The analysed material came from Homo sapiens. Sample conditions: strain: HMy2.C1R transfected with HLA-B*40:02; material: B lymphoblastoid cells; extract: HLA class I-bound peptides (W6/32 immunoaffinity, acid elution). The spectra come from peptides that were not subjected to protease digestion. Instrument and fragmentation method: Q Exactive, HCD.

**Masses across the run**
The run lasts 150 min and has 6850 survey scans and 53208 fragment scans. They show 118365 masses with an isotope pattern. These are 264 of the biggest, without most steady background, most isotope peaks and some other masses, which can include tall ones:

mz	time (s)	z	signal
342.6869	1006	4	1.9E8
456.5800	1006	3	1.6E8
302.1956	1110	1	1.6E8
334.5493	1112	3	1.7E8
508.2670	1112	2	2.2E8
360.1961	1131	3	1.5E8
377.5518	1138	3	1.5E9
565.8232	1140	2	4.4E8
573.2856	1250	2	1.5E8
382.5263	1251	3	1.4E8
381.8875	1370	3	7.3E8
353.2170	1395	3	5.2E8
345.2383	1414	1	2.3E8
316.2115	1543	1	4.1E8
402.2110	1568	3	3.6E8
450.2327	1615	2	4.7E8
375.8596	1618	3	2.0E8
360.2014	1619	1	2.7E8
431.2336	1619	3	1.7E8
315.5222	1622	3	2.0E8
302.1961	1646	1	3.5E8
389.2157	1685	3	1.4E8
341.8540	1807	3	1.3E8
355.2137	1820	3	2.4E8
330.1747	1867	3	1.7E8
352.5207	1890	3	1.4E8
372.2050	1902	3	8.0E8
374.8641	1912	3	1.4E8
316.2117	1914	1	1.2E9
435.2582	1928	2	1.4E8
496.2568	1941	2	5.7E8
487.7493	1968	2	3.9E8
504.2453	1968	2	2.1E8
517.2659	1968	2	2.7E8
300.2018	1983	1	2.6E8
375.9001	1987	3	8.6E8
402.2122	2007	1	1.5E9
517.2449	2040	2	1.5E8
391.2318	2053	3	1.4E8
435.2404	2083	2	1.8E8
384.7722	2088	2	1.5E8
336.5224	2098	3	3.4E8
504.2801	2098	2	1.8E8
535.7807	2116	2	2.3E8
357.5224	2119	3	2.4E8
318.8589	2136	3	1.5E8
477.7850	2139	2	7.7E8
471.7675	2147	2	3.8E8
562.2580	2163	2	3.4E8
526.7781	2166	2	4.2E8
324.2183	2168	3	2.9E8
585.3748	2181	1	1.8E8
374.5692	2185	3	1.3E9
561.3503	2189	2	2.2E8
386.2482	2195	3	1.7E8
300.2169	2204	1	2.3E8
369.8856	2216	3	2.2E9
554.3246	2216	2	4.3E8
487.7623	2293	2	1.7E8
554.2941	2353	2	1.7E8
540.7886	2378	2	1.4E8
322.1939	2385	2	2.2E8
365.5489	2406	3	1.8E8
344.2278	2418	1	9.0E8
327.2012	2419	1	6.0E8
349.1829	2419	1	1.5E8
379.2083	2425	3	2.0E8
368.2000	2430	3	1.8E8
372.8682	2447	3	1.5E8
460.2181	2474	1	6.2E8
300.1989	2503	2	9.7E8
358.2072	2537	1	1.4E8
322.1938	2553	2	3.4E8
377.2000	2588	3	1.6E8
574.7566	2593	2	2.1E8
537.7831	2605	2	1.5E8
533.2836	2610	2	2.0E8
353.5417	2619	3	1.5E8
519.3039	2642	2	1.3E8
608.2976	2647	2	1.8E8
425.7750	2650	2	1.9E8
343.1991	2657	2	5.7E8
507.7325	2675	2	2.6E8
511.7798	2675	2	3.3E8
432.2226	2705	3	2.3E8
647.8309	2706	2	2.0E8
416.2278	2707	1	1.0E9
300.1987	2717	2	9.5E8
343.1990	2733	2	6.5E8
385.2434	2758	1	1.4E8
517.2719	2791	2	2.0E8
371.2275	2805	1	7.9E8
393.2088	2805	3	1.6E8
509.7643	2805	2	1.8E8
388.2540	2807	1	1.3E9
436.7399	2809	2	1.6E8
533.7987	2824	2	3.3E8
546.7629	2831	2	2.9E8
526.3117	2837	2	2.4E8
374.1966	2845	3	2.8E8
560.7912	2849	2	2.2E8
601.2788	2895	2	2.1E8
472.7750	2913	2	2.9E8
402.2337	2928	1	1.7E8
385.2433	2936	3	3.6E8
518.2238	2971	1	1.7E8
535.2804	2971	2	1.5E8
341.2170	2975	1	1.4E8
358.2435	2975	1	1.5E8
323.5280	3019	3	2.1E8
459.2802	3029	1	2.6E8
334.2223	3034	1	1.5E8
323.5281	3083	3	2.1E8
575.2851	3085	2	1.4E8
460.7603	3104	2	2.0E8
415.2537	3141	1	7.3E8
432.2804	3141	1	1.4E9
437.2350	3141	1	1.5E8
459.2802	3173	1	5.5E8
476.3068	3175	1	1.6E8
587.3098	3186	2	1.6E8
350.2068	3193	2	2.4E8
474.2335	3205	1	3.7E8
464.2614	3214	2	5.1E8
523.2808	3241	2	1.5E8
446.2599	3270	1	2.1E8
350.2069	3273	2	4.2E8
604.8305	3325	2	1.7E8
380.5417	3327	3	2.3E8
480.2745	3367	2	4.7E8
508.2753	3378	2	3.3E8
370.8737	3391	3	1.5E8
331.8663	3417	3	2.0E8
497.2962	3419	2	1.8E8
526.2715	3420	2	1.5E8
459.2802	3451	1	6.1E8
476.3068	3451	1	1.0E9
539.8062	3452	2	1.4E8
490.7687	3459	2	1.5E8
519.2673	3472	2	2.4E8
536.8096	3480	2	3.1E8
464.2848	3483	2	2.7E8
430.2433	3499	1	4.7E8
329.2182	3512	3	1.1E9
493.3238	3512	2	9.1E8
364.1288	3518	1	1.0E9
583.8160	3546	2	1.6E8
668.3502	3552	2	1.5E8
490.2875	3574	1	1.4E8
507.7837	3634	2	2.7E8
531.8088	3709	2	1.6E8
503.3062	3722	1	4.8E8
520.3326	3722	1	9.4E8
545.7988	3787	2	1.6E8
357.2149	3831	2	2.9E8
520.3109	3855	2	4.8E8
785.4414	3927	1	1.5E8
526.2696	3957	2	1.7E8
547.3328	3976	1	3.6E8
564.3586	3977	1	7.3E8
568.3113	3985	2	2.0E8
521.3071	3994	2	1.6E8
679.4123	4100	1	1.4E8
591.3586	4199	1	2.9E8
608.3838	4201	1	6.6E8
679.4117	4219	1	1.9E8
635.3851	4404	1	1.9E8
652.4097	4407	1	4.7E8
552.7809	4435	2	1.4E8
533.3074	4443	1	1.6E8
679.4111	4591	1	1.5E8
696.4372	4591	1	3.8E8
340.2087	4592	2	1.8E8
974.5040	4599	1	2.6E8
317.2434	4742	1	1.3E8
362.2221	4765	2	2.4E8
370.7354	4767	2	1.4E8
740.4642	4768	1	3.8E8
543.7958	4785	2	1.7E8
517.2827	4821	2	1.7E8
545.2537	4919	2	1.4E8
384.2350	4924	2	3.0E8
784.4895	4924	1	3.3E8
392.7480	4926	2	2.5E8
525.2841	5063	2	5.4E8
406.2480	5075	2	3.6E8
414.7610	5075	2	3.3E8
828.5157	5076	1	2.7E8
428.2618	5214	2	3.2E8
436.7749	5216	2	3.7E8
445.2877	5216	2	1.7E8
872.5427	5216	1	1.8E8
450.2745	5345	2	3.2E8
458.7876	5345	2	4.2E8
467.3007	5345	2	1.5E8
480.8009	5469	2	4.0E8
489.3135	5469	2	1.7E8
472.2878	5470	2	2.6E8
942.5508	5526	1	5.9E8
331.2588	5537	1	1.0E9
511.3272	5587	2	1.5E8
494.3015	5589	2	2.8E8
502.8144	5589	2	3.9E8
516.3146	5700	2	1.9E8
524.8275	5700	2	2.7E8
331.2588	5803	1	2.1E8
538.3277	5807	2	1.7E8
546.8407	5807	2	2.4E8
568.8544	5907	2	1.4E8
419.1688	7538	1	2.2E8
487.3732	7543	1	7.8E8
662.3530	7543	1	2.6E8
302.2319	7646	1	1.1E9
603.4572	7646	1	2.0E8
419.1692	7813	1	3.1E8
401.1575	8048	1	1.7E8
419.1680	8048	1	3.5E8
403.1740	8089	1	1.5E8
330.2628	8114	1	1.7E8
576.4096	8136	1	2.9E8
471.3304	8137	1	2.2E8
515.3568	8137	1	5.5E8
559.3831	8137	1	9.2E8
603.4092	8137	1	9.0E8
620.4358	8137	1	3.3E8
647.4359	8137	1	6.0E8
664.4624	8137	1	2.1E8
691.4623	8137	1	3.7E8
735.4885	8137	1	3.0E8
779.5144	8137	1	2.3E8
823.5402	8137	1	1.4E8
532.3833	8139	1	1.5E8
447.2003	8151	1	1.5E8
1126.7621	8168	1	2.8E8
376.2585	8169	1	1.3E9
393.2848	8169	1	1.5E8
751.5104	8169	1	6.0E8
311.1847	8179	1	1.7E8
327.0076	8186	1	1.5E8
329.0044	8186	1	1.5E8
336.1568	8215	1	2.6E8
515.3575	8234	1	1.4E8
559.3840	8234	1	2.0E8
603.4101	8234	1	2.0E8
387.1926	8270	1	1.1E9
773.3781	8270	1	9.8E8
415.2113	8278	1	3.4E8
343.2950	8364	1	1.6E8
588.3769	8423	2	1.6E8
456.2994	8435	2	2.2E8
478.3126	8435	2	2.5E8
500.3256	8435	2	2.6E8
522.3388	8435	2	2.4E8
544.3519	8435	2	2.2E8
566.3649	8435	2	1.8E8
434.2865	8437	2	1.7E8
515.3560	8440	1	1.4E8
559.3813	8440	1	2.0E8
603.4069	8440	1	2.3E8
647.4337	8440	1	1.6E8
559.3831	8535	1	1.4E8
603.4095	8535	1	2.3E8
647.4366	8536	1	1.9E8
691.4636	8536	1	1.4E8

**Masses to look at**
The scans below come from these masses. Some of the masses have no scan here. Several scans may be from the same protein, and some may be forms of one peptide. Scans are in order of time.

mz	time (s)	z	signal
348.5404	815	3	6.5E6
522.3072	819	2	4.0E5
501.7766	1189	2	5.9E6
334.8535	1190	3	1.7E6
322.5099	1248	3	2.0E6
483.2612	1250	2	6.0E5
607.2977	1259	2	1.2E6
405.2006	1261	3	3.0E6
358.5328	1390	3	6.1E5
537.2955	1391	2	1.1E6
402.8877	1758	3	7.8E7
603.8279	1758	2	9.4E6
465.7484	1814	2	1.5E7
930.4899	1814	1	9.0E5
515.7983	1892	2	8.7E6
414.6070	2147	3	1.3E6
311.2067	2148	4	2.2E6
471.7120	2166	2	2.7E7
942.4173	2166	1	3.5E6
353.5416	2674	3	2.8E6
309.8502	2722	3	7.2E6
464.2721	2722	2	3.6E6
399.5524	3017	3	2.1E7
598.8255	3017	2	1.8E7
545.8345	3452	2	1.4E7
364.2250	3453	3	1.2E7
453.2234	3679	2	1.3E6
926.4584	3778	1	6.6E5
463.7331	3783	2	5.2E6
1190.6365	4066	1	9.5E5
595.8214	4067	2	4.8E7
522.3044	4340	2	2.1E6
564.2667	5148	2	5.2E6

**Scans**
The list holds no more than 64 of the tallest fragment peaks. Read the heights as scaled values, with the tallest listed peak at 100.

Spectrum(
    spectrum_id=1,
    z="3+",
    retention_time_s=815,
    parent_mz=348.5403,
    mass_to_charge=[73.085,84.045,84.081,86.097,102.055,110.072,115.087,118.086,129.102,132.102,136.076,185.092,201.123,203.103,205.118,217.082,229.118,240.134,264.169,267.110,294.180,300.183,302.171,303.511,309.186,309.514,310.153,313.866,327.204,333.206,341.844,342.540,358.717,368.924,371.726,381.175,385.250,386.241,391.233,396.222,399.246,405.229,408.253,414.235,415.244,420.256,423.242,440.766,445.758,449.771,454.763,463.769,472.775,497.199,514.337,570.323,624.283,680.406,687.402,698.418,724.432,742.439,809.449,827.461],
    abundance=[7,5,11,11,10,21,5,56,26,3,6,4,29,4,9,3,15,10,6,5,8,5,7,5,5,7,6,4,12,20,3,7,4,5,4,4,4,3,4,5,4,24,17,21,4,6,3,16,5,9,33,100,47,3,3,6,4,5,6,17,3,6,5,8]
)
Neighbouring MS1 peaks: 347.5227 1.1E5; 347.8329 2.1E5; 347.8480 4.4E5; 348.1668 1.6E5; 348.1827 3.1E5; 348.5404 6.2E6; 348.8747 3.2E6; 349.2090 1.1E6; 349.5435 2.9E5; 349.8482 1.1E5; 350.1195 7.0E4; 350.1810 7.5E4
Assigned peaks:
84.045  Imm-E-H2O
84.081  Imm-K-NH3
102.055  Imm-E
118.086  y1
185.092  internal-PS
201.123  a2
205.118  y2
229.118  b2
302.171  y3
342.540  parent-H2O+++
371.726  b6++
386.241  internal-EKK
399.246  y7-H2O++
408.253  y7++
420.256  b7++
454.763  b8-H2O++
463.769  b8++
472.775  y8++
514.337  internal-EKKK
687.402  y6
724.432  b6-H2O
742.439  b6
Peptide call: VEKKKEPSV (99%)
From: Hepatoma-derived growth factor-related protein 2 (HDGFL2, Q7Z4V5)

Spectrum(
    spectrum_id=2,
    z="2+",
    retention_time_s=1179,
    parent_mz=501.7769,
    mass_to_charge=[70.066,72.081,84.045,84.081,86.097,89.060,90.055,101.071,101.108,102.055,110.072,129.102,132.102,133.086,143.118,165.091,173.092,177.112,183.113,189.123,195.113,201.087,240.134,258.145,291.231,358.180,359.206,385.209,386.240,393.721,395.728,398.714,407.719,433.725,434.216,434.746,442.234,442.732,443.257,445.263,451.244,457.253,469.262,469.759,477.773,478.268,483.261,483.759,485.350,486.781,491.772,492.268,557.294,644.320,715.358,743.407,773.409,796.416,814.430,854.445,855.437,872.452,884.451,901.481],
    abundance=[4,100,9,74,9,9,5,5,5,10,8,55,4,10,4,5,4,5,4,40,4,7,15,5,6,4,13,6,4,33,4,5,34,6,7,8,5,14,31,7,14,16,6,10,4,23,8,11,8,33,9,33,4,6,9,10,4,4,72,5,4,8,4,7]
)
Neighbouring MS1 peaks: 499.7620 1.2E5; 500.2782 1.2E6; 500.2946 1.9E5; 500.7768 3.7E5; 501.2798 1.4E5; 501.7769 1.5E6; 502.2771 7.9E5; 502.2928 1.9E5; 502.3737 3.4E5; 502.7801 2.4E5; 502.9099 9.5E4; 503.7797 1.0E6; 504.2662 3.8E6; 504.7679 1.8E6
Assigned peaks:
72.081  Imm-V
84.045  Imm-E-H2O
84.081  Imm-K-NH3
90.055  y1
101.108  a1
102.055  Imm-E
189.123  y2
240.134  b2-H2O
258.145  b2
386.240  b3
398.714  b7-H2O++
407.719  b7++
457.253  b8++
644.320  b5
715.358  b6
796.416  b7-H2O
814.430  b7
Peptide call: KEKEEAVVA (99%)
From: RNA-binding protein 42 (RBM42, Q9BTD8)

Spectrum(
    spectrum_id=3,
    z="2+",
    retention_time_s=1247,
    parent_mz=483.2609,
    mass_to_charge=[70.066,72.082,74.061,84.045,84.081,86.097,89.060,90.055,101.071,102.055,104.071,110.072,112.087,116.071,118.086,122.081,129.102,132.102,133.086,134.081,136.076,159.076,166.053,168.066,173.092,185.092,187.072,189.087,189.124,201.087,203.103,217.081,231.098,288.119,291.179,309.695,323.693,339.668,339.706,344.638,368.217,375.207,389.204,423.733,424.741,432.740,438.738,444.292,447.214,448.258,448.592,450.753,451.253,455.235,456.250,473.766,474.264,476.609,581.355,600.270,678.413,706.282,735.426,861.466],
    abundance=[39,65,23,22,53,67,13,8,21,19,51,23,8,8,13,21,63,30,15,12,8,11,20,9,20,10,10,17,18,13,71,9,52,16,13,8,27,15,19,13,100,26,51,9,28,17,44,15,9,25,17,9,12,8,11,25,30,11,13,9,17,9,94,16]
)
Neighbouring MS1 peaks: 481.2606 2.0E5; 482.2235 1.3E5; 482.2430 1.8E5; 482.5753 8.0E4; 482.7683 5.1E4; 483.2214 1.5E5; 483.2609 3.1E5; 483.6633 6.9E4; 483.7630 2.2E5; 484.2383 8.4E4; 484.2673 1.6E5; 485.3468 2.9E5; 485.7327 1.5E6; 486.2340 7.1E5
Assigned peaks:
70.066  Imm-P
72.082  Imm-V
74.061  a1
84.045  Imm-E-H2O
90.055  y1
102.055  Imm-E
110.072  Imm-H
112.087  Imm-R-NH3
159.076  internal-EG-CO
187.072  internal-EG
189.124  y2
203.103  a2
231.098  b2
288.119  b3
291.179  y5++
339.668  b6++
339.706  y6++
368.217  y7++
389.204  b7++
423.733  y8-H2O++
432.740  y8++
438.738  b8++
444.292  y4
581.355  y5
735.426  y7
Peptide call: TEGPHRVVA (99%)
From: Tudor-interacting repair regulator protein (NUDT16L1, Q9BRJ7)

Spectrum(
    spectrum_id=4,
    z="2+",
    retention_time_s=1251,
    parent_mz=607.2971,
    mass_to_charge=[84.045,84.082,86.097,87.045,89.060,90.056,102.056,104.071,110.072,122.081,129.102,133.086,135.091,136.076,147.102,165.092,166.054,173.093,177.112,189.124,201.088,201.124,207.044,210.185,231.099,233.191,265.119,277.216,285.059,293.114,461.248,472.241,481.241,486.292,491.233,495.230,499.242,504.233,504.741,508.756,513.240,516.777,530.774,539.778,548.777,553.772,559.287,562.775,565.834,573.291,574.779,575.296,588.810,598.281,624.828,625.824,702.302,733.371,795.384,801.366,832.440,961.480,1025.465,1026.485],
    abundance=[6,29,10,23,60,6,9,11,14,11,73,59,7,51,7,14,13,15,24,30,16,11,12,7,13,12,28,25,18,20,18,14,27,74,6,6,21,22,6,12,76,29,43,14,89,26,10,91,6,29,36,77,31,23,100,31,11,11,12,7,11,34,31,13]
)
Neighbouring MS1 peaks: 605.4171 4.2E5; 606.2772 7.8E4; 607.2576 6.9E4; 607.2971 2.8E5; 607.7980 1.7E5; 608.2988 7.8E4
Assigned peaks:
84.045  Imm-E-H2O
84.082  Imm-K-NH3
90.056  y1
102.056  Imm-E
136.076  Imm-Y
189.124  y2
265.119  a2
293.114  b2
461.248  y8++
472.241  y5-H2O
504.233  b8-H2O++
513.240  b8++
553.772  b9-H2O++
562.775  b9++
573.291  y6-CH4SO
575.296  parent-CH4SO++
795.384  b6
961.480  b8-CH4SO
1025.465  b8
Peptide call: YEKRM[Oxidation]ATEVA (90%)
From: Small ribosomal subunit protein eS6 (RPS6, P62753)

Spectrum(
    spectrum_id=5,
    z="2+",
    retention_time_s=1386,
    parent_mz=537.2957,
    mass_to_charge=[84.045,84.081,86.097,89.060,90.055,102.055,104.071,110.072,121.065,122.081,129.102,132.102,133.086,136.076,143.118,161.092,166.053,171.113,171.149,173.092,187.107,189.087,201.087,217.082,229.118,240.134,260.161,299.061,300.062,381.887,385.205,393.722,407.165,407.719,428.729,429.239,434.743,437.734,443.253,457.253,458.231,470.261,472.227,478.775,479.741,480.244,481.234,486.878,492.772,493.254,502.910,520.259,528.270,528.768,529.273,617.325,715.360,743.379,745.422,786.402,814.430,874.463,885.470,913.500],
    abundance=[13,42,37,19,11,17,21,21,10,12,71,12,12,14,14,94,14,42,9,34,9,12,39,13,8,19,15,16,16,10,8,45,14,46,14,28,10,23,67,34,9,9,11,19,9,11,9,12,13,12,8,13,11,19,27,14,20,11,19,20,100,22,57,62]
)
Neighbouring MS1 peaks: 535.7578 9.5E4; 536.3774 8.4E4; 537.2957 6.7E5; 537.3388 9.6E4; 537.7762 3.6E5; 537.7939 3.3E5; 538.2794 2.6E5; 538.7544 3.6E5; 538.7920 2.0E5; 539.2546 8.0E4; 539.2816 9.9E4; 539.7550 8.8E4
Against scan 2, this peptide measures about 71.04 Da heavier. The peaks in common include scan 2's b6, b7, b7++, b8++ and y1. Moved by the same mass: scan 2's y2 to 260.161 (y3 here).
Assigned peaks:
84.045  Imm-E-H2O
84.081  Imm-K-NH3
90.055  y1
102.055  Imm-E
161.092  y2
240.134  b2-H2O
260.161  y3
407.719  b7++
457.253  b8++
492.772  b9++
715.360  b6
814.430  b7
913.500  b8
Peptide call: KEKEEAVVAA (90%)
From: RNA-binding protein 42 (RBM42, Q9BTD8)

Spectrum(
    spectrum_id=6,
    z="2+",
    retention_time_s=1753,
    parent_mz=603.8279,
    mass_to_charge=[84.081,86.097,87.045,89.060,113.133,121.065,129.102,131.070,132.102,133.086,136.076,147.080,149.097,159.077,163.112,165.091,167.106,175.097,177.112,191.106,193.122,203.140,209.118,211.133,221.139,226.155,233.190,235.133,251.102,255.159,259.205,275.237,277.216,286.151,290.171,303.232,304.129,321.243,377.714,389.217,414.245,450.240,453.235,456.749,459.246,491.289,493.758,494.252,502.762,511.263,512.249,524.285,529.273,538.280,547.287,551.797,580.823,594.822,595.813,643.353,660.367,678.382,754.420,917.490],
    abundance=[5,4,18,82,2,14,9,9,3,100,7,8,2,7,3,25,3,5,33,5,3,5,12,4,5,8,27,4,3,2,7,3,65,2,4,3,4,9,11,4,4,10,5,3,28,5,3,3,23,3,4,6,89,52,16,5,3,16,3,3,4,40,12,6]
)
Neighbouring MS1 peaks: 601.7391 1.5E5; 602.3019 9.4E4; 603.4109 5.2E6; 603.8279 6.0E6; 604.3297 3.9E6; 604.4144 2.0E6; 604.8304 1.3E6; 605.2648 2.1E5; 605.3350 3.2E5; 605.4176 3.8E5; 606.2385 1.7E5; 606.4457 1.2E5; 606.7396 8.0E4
Assigned peaks:
84.081  Imm-K-NH3
86.097  Imm-L/I
132.102  y1
136.076  Imm-Y
203.140  y2
286.151  b2
290.171  y3
377.714  b6++
389.217  internal-PKY
414.245  b3
450.240  b7-H2O++
453.235  y4
459.246  b7++
493.758  b8-H2O++
494.252  b8-NH3++
502.762  b8++
511.263  b4-H2O
512.249  b4-NH3
529.273  b4
538.280  b9++
547.287  internal-PKYSA
594.822  parent-H2O++
660.367  y6-H2O
678.382  y6
754.420  b6
917.490  b7
Peptide call: REKDPKYSAL (99%)
From: Transmembrane protein 205 (TMEM205, Q6UW68)

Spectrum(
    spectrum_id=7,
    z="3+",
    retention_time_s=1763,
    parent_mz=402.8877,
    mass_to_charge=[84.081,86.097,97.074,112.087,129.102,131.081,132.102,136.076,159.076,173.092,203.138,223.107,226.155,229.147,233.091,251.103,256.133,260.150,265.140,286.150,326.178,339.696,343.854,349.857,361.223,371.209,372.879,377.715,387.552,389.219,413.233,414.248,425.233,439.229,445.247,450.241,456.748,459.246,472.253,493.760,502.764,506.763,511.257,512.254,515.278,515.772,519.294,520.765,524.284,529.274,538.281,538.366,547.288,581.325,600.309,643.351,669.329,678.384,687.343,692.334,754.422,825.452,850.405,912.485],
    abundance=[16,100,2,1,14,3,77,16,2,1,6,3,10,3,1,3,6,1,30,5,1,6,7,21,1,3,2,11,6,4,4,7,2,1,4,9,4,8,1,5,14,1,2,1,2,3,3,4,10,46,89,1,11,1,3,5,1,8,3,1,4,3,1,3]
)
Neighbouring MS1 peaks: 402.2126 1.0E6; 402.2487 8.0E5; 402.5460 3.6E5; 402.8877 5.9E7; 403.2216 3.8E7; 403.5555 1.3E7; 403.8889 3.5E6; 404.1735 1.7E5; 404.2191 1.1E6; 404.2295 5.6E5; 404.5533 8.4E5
Same neutral mass as scan 6, in a different charge state and at about the same time. Recurring here: scan 6's b6, b6++, b7++, b8++, b9++, y1, y2 and y6.
Assigned peaks:
84.081  Imm-K-NH3
86.097  Imm-L/I
112.087  Imm-R-NH3
131.081  internal-SA-CO
132.102  y1
136.076  Imm-Y
159.076  internal-SA
203.138  y2
223.107  internal-YS-CO
226.155  internal-PK
233.091  internal-YS-H2O
251.103  internal-YS
256.133  b4-H2O++
265.140  b4++
286.150  b2
339.696  y6++
377.715  b6++
389.219  internal-PKY
414.248  b3
450.241  b7-H2O++
459.246  b7++
493.760  b8-H2O++
502.764  b8++
529.274  b4
538.281  b9++
547.288  internal-PKYSA
581.325  y5
678.384  y6
754.422  b6
Peptide call: REKDPKYSAL (99%)
From: Transmembrane protein 205 (TMEM205, Q6UW68)

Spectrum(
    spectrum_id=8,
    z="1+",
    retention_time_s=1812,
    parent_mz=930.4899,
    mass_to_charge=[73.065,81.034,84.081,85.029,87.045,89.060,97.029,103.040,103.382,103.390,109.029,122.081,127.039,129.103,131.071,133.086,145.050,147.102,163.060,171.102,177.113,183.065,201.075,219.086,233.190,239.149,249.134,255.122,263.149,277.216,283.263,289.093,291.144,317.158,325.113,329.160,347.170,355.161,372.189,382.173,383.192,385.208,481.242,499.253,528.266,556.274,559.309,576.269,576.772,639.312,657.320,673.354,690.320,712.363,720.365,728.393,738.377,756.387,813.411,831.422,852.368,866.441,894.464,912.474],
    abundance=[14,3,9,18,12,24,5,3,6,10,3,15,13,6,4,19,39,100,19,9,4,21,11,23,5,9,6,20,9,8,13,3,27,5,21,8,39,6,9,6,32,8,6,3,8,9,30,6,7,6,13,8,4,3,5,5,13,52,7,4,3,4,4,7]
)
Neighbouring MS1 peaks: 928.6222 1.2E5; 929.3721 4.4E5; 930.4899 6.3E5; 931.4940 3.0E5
Assigned peaks:
84.081  Imm-K-NH3
372.189  b3
556.274  b5
559.309  y6
639.312  b6-H2O
657.320  b6
673.354  y7
728.393  a7
738.377  b7-H2O
756.387  b7
813.411  b8
912.474  parent-H2O
Peptide call: KENPSTVGV (99%)
From: Exonuclease 1 (EXO1, Q9UQ84)

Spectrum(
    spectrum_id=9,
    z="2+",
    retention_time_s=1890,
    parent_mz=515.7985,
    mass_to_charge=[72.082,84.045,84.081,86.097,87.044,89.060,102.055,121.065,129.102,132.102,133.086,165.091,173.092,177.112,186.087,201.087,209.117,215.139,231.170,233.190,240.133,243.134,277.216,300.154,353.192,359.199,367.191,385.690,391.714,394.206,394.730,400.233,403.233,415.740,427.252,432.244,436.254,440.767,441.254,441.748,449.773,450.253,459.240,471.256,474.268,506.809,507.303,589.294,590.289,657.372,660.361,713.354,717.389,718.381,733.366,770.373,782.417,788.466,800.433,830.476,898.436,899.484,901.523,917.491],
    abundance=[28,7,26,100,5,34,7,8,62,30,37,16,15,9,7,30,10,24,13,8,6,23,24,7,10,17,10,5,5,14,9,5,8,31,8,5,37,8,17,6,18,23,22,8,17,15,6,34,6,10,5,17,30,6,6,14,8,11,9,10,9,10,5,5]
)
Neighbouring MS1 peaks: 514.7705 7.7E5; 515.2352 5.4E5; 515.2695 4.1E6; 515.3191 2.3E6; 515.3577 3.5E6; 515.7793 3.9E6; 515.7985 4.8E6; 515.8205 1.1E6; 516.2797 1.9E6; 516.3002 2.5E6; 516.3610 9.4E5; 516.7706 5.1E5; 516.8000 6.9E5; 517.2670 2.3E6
Assigned peaks:
72.082  Imm-V
84.045  Imm-E-H2O
84.081  Imm-K-NH3
86.097  Imm-L/I
102.055  Imm-E
132.102  y1
215.139  a2
231.170  y2
243.134  b2
391.714  b7-H2O++
394.730  y7++
400.233  internal-KRD
441.254  b8-H2O++
450.253  b8++
660.361  y6
782.417  b7-H2O
788.466  y7
800.433  b7
899.484  b8
917.491  y8
Peptide call: LEKRDGTVL (95%)
From: Protein N-lysine methyltransferase METTL21D (VCPKMT, Q9H867)
Probable co-eluting peptide: AEIKDGERL, 2+, precursor 515.78. Ions: b2 201.087, y4 474.268, y5 589.294, y6 717.389, y7 830.476

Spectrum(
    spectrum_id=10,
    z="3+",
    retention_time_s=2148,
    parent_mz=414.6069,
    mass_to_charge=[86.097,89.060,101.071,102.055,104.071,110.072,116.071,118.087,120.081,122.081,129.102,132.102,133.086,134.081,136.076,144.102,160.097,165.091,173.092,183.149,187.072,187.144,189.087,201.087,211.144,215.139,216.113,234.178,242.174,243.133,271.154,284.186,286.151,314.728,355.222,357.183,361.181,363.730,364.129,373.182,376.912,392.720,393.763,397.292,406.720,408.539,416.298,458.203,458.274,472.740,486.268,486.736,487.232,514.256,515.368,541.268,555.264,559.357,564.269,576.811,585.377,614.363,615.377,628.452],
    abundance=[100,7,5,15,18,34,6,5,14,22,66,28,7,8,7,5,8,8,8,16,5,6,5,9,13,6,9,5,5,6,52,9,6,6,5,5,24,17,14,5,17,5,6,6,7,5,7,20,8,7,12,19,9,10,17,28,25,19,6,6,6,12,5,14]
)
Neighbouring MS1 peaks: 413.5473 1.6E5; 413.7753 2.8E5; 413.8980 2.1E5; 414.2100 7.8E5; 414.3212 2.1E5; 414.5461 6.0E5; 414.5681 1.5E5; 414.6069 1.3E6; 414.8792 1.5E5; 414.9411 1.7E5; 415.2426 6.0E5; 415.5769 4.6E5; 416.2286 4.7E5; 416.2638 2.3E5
Assigned peaks:
86.097  Imm-L/I
102.055  Imm-E
132.102  y1
286.151  b2
314.728  y5++
355.222  b6-H2O++
373.182  b3
416.298  y3
458.274  a4
486.268  b4
515.368  y4
614.363  b5
628.452  y5
Peptide call: RESIKLVKRL (98%)
From: Tyrosine-protein kinase Lyn (LYN, P07948)

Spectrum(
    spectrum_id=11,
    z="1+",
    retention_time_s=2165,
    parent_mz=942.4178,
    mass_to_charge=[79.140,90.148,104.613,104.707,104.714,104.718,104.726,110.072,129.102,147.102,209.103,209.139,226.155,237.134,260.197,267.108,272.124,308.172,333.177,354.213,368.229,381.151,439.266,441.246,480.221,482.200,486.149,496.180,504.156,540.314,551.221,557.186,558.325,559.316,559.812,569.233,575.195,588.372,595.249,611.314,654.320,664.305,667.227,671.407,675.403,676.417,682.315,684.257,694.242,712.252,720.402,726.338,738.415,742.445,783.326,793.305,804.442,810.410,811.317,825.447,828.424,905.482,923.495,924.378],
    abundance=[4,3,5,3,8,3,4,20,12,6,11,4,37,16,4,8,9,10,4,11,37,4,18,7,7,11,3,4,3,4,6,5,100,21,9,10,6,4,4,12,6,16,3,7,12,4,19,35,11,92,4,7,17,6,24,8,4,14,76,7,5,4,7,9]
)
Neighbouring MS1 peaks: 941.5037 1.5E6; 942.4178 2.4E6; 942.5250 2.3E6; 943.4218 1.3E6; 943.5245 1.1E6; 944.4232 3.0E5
Assigned peaks:
110.072  Imm-H
308.172  internal-AHV
368.229  y3
381.151  internal-GDAH
439.266  y4
486.149  b5-H2O
504.156  b5
557.186  b6-H2O
575.195  b6
611.314  y6
684.257  a7
694.242  b7-H2O
712.252  b7
726.338  y7
783.326  a8
793.305  b8-H2O
811.317  b8
Peptide call: SEDGDAHVL (99%)
From: Proline-, glutamic acid- and leucine-rich protein 1 (PELP1, Q8IZL8)
Probable co-eluting peptide: AEALPKQSV, 1+, precursor 942.52. Ions: b3 272.124, y3 333.177, y5 558.325, y6 671.407, b7 738.415, y7 742.445, b8 825.447

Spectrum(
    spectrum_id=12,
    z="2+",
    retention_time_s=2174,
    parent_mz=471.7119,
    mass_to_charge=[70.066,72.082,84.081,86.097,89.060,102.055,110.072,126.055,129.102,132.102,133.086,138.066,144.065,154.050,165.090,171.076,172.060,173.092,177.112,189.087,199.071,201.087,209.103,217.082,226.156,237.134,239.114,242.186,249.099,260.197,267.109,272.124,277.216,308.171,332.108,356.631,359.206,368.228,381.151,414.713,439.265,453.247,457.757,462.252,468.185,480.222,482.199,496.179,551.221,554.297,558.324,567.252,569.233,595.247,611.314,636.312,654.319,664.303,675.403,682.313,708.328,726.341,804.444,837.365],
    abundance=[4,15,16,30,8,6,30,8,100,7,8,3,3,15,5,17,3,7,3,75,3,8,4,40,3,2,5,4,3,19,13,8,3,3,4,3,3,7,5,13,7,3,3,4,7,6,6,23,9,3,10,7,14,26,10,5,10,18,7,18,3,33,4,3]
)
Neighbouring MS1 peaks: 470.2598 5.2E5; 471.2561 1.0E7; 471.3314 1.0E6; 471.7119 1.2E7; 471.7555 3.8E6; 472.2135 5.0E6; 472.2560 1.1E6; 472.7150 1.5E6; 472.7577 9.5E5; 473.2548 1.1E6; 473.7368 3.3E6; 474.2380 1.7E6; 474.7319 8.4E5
Same neutral mass as scan 11, at another charge and at about the same time. The peaks in common include scan 11's y3, y4, y6 and y7.
Assigned peaks:
72.082  Imm-V
86.097  Imm-L/I
102.055  Imm-E
110.072  Imm-H
132.102  y1
189.087  a2
199.071  b2-H2O
217.082  b2
308.171  internal-AHV
332.108  b3
356.631  b7++
368.228  y3
381.151  internal-GDAH
439.265  y4
554.297  y5
611.314  y6
708.328  y7-H2O
726.341  y7
837.365  y8-H2O
Peptide call: SEDGDAHVL (99%)
From: Proline-, glutamic acid- and leucine-rich protein 1 (PELP1, Q8IZL8)
Probable co-eluting peptide: HESGASIKI, 2+, precursor 471.26. Ions: y2 260.197, b2 267.109, b5 482.199, b6 569.233, y7 675.403, b7 682.313, y8 804.444

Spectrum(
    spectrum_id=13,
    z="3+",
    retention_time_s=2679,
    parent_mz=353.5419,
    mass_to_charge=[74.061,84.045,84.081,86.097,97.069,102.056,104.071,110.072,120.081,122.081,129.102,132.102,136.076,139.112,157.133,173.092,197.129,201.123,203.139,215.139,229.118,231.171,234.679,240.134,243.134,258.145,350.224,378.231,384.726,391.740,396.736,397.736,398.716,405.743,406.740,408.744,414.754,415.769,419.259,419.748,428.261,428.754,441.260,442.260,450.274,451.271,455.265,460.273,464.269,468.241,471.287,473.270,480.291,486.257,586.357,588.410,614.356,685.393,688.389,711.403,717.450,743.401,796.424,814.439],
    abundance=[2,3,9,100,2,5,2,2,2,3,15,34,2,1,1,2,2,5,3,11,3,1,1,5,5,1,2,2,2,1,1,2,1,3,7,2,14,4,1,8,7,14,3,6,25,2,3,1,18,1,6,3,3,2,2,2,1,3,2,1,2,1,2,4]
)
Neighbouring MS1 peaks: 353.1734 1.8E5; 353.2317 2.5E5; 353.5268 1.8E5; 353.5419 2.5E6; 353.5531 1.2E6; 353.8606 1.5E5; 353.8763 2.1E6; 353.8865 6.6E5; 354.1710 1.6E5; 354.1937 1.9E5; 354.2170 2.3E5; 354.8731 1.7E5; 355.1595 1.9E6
Assigned peaks:
84.045  Imm-E-H2O
84.081  Imm-K-NH3
86.097  Imm-L/I
102.056  Imm-E
132.102  y1
201.123  internal-DL-CO
203.139  y2
215.139  a2
229.118  internal-DL
240.134  internal-EK-H2O
243.134  b2
258.145  internal-EK
408.744  y7++
460.273  y4
468.241  b4-H2O
473.270  y8++
486.257  b4
688.389  y6
Peptide call: IEKDLKEAL (99%)
From: Ferry endosomal RAB5 effector complex subunit 3 (FERRY3, Q9NQ89)

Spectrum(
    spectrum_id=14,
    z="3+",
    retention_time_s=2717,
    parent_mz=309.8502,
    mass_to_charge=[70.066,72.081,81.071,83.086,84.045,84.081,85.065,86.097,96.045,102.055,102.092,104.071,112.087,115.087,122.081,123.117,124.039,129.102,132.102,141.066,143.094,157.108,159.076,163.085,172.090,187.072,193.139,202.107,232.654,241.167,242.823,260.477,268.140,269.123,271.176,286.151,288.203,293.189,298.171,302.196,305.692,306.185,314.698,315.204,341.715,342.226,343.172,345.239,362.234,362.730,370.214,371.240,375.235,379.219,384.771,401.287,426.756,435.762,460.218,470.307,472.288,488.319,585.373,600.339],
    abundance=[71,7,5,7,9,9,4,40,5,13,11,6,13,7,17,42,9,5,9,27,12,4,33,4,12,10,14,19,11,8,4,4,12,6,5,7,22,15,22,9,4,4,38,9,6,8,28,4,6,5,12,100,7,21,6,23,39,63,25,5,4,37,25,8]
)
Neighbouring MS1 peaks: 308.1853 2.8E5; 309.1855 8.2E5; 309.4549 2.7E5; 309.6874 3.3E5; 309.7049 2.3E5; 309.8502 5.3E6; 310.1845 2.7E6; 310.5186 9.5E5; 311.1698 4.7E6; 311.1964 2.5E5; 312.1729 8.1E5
Assigned peaks:
70.066  Imm-P
84.045  Imm-E-H2O
86.097  Imm-L/I
102.055  Imm-E
112.087  Imm-R-NH3
132.102  y1
159.076  a2
163.085  b3-H2O++
172.090  b3++
187.072  b2
268.140  internal-ER-H2O
271.176  y2-NH3
286.151  internal-ER
288.203  y2
293.189  y5++
343.172  b3
362.234  y6-H2O++
362.730  y6-NH3++
371.240  y6++
401.287  y3
426.756  y7-H2O++
435.762  y7++
470.307  y4-H2O
488.319  y4
585.373  y5
Peptide call: GERPSLRL (99%)
From: Eukaryotic translation initiation factor 3 subunit M (EIF3M, Q7L2H7)

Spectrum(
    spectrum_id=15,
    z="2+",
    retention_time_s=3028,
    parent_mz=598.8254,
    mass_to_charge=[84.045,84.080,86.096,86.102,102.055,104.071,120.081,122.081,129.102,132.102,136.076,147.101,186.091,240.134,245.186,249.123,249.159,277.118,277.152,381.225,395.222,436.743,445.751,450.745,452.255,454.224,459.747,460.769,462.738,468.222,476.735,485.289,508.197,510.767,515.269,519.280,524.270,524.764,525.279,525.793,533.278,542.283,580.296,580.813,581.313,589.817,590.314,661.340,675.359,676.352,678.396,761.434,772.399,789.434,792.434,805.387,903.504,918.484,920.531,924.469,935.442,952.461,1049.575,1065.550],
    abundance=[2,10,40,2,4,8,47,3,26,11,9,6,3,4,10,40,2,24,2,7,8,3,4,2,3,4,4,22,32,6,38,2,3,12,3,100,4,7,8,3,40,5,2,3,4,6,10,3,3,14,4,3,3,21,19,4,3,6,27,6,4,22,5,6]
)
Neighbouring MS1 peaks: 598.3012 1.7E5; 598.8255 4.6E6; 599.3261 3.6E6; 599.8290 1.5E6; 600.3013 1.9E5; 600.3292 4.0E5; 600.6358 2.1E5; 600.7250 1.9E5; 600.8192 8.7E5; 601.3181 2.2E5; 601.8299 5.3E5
Assigned peaks:
84.045  Imm-E-H2O
84.080  Imm-K-NH3
86.096  Imm-L/I
102.055  Imm-E
120.081  Imm-F
132.102  y1
136.076  Imm-Y
245.186  y2
249.123  a2
277.118  b2
452.255  y7-NH3++
460.769  y7++
468.222  b7-NH3++
476.735  b7++
524.270  b8-H2O++
524.764  b8-NH3++
533.278  b8++
589.817  parent-H2O++
590.314  parent-NH3++
675.359  b5
678.396  y5
792.434  y6
903.504  y7-NH3
920.531  y7
924.469  a7
935.442  b7-NH3
952.461  b7
1049.575  y8
1065.550  b8
Peptide call: FEKNRNYIL (99%)
From: Geranylgeranyl transferase type-1 subunit beta (PGGT1B, P53609)

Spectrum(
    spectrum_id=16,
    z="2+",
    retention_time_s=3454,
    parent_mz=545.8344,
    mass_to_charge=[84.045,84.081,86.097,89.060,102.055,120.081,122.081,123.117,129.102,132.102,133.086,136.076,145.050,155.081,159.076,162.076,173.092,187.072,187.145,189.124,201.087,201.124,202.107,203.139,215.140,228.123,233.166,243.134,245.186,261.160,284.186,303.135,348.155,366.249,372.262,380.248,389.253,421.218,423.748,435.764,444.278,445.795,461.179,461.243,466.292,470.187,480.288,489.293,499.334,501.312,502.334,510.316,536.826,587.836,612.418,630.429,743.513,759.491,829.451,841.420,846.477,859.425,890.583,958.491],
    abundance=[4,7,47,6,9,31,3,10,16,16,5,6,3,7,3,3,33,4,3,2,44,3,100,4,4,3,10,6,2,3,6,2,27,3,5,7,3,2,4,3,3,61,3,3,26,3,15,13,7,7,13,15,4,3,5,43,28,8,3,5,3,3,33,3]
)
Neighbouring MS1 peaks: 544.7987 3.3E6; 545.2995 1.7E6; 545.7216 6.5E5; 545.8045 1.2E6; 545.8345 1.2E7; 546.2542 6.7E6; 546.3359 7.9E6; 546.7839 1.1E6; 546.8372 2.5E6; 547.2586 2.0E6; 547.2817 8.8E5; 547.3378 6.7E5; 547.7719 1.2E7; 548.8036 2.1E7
Assigned peaks:
84.045  Imm-E-H2O
84.081  Imm-K-NH3
86.097  Imm-L/I
102.055  Imm-E
120.081  Imm-F
132.102  y1
173.092  a2
187.145  internal-TI-CO
201.087  b2
215.140  internal-TI
233.166  internal-FI-CO
245.186  y2
261.160  internal-FI
348.155  b3
372.262  y6++
389.253  internal-FIK
423.748  b7++
445.795  y7++
461.243  b4
480.288  b8++
499.334  internal-IKRT
501.312  y8-H2O++
502.334  y4
510.316  y8++
536.826  parent-H2O++
612.418  y5-H2O
630.429  y5
743.513  y6
829.451  b7-NH3
846.477  b7
890.583  y7
Peptide call: AEFIKRTIL (99%)
From: Centromere protein N (CENPN, Q96H22)

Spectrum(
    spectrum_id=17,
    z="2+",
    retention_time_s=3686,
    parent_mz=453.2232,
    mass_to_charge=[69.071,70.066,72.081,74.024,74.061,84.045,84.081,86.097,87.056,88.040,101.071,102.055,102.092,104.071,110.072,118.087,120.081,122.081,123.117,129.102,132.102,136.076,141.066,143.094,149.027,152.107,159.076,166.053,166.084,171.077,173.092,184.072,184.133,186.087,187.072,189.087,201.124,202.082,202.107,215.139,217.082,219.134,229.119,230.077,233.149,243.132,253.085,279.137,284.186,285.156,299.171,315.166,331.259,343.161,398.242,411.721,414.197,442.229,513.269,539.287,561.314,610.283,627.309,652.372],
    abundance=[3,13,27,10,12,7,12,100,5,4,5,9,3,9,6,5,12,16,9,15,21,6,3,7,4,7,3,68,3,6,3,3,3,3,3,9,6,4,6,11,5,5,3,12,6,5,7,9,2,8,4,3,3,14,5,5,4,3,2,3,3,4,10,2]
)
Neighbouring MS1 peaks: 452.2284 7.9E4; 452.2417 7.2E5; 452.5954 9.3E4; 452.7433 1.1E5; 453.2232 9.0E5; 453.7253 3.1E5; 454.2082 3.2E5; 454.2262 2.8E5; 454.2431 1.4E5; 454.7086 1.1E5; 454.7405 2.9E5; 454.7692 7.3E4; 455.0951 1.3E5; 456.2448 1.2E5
Assigned peaks:
72.081  Imm-V
86.097  Imm-L/I
87.056  a1
88.040  Imm-D
102.055  y1-CH4SO
166.053  y1
186.087  internal-NA
201.124  internal-DI-CO
202.082  a2
215.139  y2-CH4SO
229.119  internal-DI
230.077  b2
279.137  y2
285.156  internal-VNA
299.171  internal-NAI
315.166  a3
343.161  b3
398.242  internal-IVNA
442.229  b4
610.283  b6-NH3
627.309  b6
Peptide call: NDIVNAIM[Oxidation] (98%)
From: Nascent polypeptide-associated complex subunit alpha (NACA, Q13765) (or a close relative)

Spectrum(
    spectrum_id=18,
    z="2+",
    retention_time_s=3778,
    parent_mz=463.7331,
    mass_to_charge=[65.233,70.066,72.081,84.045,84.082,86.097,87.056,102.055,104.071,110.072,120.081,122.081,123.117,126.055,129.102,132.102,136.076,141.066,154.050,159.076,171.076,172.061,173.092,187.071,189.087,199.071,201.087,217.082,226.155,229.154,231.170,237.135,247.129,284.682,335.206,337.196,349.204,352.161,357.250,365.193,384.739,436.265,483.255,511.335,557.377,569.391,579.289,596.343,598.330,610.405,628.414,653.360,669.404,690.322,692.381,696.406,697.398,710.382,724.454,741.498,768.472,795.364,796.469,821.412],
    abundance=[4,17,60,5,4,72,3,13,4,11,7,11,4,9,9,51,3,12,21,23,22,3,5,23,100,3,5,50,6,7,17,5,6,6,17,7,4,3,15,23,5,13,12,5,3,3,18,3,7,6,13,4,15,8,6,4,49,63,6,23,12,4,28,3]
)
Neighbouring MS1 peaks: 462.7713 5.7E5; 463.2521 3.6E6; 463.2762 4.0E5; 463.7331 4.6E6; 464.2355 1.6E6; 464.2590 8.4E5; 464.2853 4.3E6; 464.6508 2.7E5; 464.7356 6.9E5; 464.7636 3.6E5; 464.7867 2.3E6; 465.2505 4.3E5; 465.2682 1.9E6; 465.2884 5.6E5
Assigned peaks:
72.081  Imm-V
84.045  Imm-E-H2O
86.097  Imm-L/I
102.055  Imm-E
110.072  Imm-H
132.102  y1
189.087  a2
199.071  b2-H2O
217.082  b2
237.135  internal-HV
247.129  y2
352.161  internal-HVD
365.193  internal-GGLH
483.255  y4
596.343  y5
653.360  y6
710.382  y7
795.364  b8
821.412  y8-H2O
Peptide call: SEGGLHVDL (99%)
From: Eukaryotic translation initiation factor 3 subunit M (EIF3M, Q7L2H7)
Probable co-eluting peptide: GELARAVVL, 2+, precursor 464.29. Ions: b2 187.071, y2 231.170, y5 557.377, b6 598.330, y6 628.414, b7 697.398, y7 741.498, b8 796.469

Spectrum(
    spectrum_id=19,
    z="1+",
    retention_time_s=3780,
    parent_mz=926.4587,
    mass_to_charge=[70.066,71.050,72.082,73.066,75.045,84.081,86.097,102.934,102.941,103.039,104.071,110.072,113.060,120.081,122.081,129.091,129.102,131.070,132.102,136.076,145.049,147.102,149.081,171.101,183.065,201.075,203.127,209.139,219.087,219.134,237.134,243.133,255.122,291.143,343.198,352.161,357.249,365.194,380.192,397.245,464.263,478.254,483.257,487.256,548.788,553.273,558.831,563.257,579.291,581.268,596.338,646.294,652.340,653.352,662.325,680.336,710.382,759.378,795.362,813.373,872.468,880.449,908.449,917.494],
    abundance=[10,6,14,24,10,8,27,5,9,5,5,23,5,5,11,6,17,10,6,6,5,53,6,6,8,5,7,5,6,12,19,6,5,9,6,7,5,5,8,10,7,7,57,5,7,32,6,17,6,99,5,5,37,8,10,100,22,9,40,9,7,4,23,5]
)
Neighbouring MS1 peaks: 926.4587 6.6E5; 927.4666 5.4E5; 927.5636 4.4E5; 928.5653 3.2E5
The same neutral mass as scan 18, at another charge and at about the same time. Recurring here: that scan's b8, y1, y4, y5 and y7.
Assigned peaks:
72.082  Imm-V
86.097  Imm-L/I
110.072  Imm-H
132.102  y1
209.139  internal-HV-CO
237.134  internal-HV
352.161  internal-HVD
365.194  internal-GGLH
483.257  y4
553.273  a6
563.257  b6-H2O
581.268  b6
596.338  y5
652.340  a7
662.325  b7-H2O
680.336  b7
710.382  y7
795.362  b8
908.449  parent-H2O
Peptide call: SEGGLHVDL (99%)
From: Eukaryotic translation initiation factor 3 subunit M (EIF3M, Q7L2H7)

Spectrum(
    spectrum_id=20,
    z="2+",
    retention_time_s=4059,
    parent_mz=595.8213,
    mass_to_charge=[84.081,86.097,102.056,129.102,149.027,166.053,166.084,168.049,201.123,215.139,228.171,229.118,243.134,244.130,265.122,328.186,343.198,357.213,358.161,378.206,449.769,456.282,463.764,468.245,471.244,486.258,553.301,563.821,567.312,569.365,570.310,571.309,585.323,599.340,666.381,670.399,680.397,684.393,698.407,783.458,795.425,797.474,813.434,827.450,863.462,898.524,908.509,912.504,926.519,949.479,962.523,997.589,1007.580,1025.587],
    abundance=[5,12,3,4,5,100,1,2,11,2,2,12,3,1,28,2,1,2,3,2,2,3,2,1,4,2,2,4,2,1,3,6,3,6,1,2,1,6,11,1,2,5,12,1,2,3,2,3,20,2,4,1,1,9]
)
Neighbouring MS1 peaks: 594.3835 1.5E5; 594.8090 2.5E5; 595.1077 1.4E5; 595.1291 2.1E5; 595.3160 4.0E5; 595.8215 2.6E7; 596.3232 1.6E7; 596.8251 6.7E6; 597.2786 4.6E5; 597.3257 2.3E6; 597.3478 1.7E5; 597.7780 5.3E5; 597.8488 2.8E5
Assigned peaks:
84.081  Imm-K-NH3
86.097  Imm-L/I
102.056  Imm-E
166.053  y1
201.123  a2
215.139  internal-IE-CO
228.171  internal-VK
229.118  b2
243.134  internal-IE
244.130  internal-KD
265.122  y2
328.186  b3
343.198  internal-VKD
357.213  internal-EVK
358.161  internal-DIE
378.206  y3
456.282  b4
463.764  b8++
471.244  internal-DIEL
486.258  internal-KDIE
553.301  b5-H2O
563.821  parent-CH4SO++
571.309  b5
666.381  b6-H2O
684.393  b6
795.425  b7-H2O
813.434  b7
863.462  y7
898.524  a8
908.509  b8-H2O
926.519  b8
962.523  y8
997.589  a9
1007.580  b9-H2O
1025.587  b9
Peptide call: VEVKDIELVM[Oxidation] (99%)
From: Nascent polypeptide-associated complex subunit alpha (NACA, Q13765)

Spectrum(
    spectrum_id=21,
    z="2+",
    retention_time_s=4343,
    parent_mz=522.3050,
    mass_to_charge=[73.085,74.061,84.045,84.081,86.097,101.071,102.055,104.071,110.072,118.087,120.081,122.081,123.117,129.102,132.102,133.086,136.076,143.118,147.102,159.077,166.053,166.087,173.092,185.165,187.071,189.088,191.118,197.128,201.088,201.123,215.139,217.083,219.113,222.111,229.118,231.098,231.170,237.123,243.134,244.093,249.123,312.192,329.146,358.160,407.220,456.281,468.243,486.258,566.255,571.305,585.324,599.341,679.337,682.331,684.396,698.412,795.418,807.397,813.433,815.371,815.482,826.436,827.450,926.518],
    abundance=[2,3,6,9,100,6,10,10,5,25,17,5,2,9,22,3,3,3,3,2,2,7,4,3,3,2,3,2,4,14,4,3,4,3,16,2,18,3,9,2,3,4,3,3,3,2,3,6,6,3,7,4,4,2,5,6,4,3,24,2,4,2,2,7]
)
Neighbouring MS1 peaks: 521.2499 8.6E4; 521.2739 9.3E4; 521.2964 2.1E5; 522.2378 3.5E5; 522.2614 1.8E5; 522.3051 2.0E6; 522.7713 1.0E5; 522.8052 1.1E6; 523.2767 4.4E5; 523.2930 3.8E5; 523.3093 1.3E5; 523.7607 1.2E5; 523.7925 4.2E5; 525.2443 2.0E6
Compared with scan 20, the neutral mass is about 147.03 Da lighter. The peaks in common include that scan's b2, b4, b5, b6, b7 and b8. Moved by the same mass: that scan's y2 to 118.087 (y1 here), y3 to 231.170 (y2 here), y8 to 815.482 (y7 here).
Assigned peaks:
84.045  Imm-E-H2O
84.081  Imm-K-NH3
86.097  Imm-L/I
102.055  Imm-E
118.087  y1
201.123  a2
215.139  internal-IE-CO
229.118  b2
231.170  y2
243.134  internal-IE
358.160  internal-DIE
407.220  b7++
456.281  b4
486.258  internal-KDIE
571.305  b5
684.396  b6
698.412  y6-H2O
795.418  b7-H2O
813.433  b7
815.482  y7
926.518  b8
Peptide call: VEVKDIELV (85%) or EVEKVVEIV (10%)
Another sequence also explains some of the peaks.
From: Nascent polypeptide-associated complex subunit alpha (NACA, Q13765)

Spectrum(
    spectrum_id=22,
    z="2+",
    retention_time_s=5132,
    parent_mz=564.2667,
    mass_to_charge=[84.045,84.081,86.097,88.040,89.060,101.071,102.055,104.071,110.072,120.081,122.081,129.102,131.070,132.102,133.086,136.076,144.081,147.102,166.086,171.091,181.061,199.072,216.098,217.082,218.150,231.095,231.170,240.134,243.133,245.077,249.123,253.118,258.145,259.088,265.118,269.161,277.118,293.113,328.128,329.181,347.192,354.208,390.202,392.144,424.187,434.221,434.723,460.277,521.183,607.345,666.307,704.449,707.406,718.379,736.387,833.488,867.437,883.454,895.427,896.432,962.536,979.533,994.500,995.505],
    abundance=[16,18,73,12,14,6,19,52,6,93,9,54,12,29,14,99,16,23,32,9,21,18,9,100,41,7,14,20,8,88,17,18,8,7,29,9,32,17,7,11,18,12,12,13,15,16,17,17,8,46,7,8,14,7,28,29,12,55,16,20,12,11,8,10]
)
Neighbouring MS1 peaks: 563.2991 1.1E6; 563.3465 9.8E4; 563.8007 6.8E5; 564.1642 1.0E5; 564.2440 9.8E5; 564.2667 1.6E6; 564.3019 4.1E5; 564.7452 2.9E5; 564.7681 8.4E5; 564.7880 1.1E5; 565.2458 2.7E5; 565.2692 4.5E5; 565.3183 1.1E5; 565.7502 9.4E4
Assigned peaks:
84.045  Imm-E-H2O
84.081  Imm-K-NH3
86.097  Imm-L/I
88.040  a1
102.055  Imm-E
120.081  Imm-F
217.082  a2
218.150  y2
240.134  internal-EK-H2O
243.133  internal-LE
245.077  b2
249.123  internal-EF-CO
258.145  internal-EK
277.118  internal-EF
329.181  y3-H2O
347.192  y3
390.202  internal-EFL
392.144  b3
424.187  internal-FEF
460.277  y4
521.183  b4
607.345  y5
718.379  y6-H2O
736.387  y6
883.454  y7
Peptide call: DEFEFLEKA (99%)
From: E3 ubiquitin/ISG15 ligase TRIM25 (TRIM25, Q14258)
Probable co-eluting peptide: YEEFRGIVL, 2+, precursor 563.30. Ions: y1 132.102, y2 231.170, b2 293.113, y6 704.449, y7 833.488, b7 895.427, y8 962.536, b8 994.500

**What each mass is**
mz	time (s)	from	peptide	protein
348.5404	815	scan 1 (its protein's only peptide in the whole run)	VEKKKEPSV	HDGFL2 (rests on one peptide)
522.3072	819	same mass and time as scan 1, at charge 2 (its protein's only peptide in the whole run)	VEKKKEPSV	HDGFL2 (rests on one peptide)
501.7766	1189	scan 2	KEKEEAVVA	RBM42
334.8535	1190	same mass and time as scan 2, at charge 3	KEKEEAVVA	RBM42
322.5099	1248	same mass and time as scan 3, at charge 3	TEGPHRVVA	NUDT16L1
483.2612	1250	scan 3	TEGPHRVVA	NUDT16L1
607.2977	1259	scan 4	YEKRM[Oxidation]ATEVA	RPS6
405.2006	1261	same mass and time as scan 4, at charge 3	YEKRM[Oxidation]ATEVA	RPS6
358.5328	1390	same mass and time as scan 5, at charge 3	KEKEEAVVAA	RBM42
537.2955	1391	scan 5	KEKEEAVVAA	RBM42
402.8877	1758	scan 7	REKDPKYSAL	TMEM205
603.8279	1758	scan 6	REKDPKYSAL	TMEM205
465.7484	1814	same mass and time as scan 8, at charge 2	KENPSTVGV	EXO1
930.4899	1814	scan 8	KENPSTVGV	EXO1
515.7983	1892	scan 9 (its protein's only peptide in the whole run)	LEKRDGTVL	VCPKMT (rests on one peptide)
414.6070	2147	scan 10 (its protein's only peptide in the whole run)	RESIKLVKRL	LYN (rests on one peptide)
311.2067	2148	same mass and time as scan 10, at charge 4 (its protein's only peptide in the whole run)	RESIKLVKRL	LYN (rests on one peptide)
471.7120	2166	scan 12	SEDGDAHVL	PELP1
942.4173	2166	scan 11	SEDGDAHVL	PELP1
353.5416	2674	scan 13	IEKDLKEAL	FERRY3
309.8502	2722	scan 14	GERPSLRL	EIF3M
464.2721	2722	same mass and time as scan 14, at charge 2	GERPSLRL	EIF3M
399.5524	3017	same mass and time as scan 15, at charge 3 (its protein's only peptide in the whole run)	FEKNRNYIL	PGGT1B (rests on one peptide)
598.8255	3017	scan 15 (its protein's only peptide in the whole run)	FEKNRNYIL	PGGT1B (rests on one peptide)
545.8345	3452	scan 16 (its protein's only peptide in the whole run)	AEFIKRTIL	CENPN (rests on one peptide)
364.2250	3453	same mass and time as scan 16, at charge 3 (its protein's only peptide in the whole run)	AEFIKRTIL	CENPN (rests on one peptide)
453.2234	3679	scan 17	NDIVNAIM[Oxidation]	NACA (or a close relative)
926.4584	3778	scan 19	SEGGLHVDL	EIF3M
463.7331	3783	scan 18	SEGGLHVDL	EIF3M
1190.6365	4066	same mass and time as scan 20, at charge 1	VEVKDIELVM[Oxidation]	NACA
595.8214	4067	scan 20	VEVKDIELVM[Oxidation]	NACA
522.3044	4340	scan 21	VEVKDIELV	NACA
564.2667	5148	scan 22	DEFEFLEKA	TRIM25

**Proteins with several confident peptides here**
- Scans 2 and 5: 2 peptides of RNA-binding protein 42 (RBM42, Q9BTD8). These scans cover residues 246-255 of its 480 residues.
- Scans 14, 18 and 19: 2 peptides of Eukaryotic translation initiation factor 3 subunit M (EIF3M, Q7L2H7). These scans cover residues 34-42 and 96-103 of its 374 residues.
- Scans 17, 20 and 21: 3 peptides of Nascent polypeptide-associated complex subunit alpha (NACA, Q13765). These scans cover residues 176-185 and 204-211 of its 215 residues. 1 of the peptides could also come from a close relative.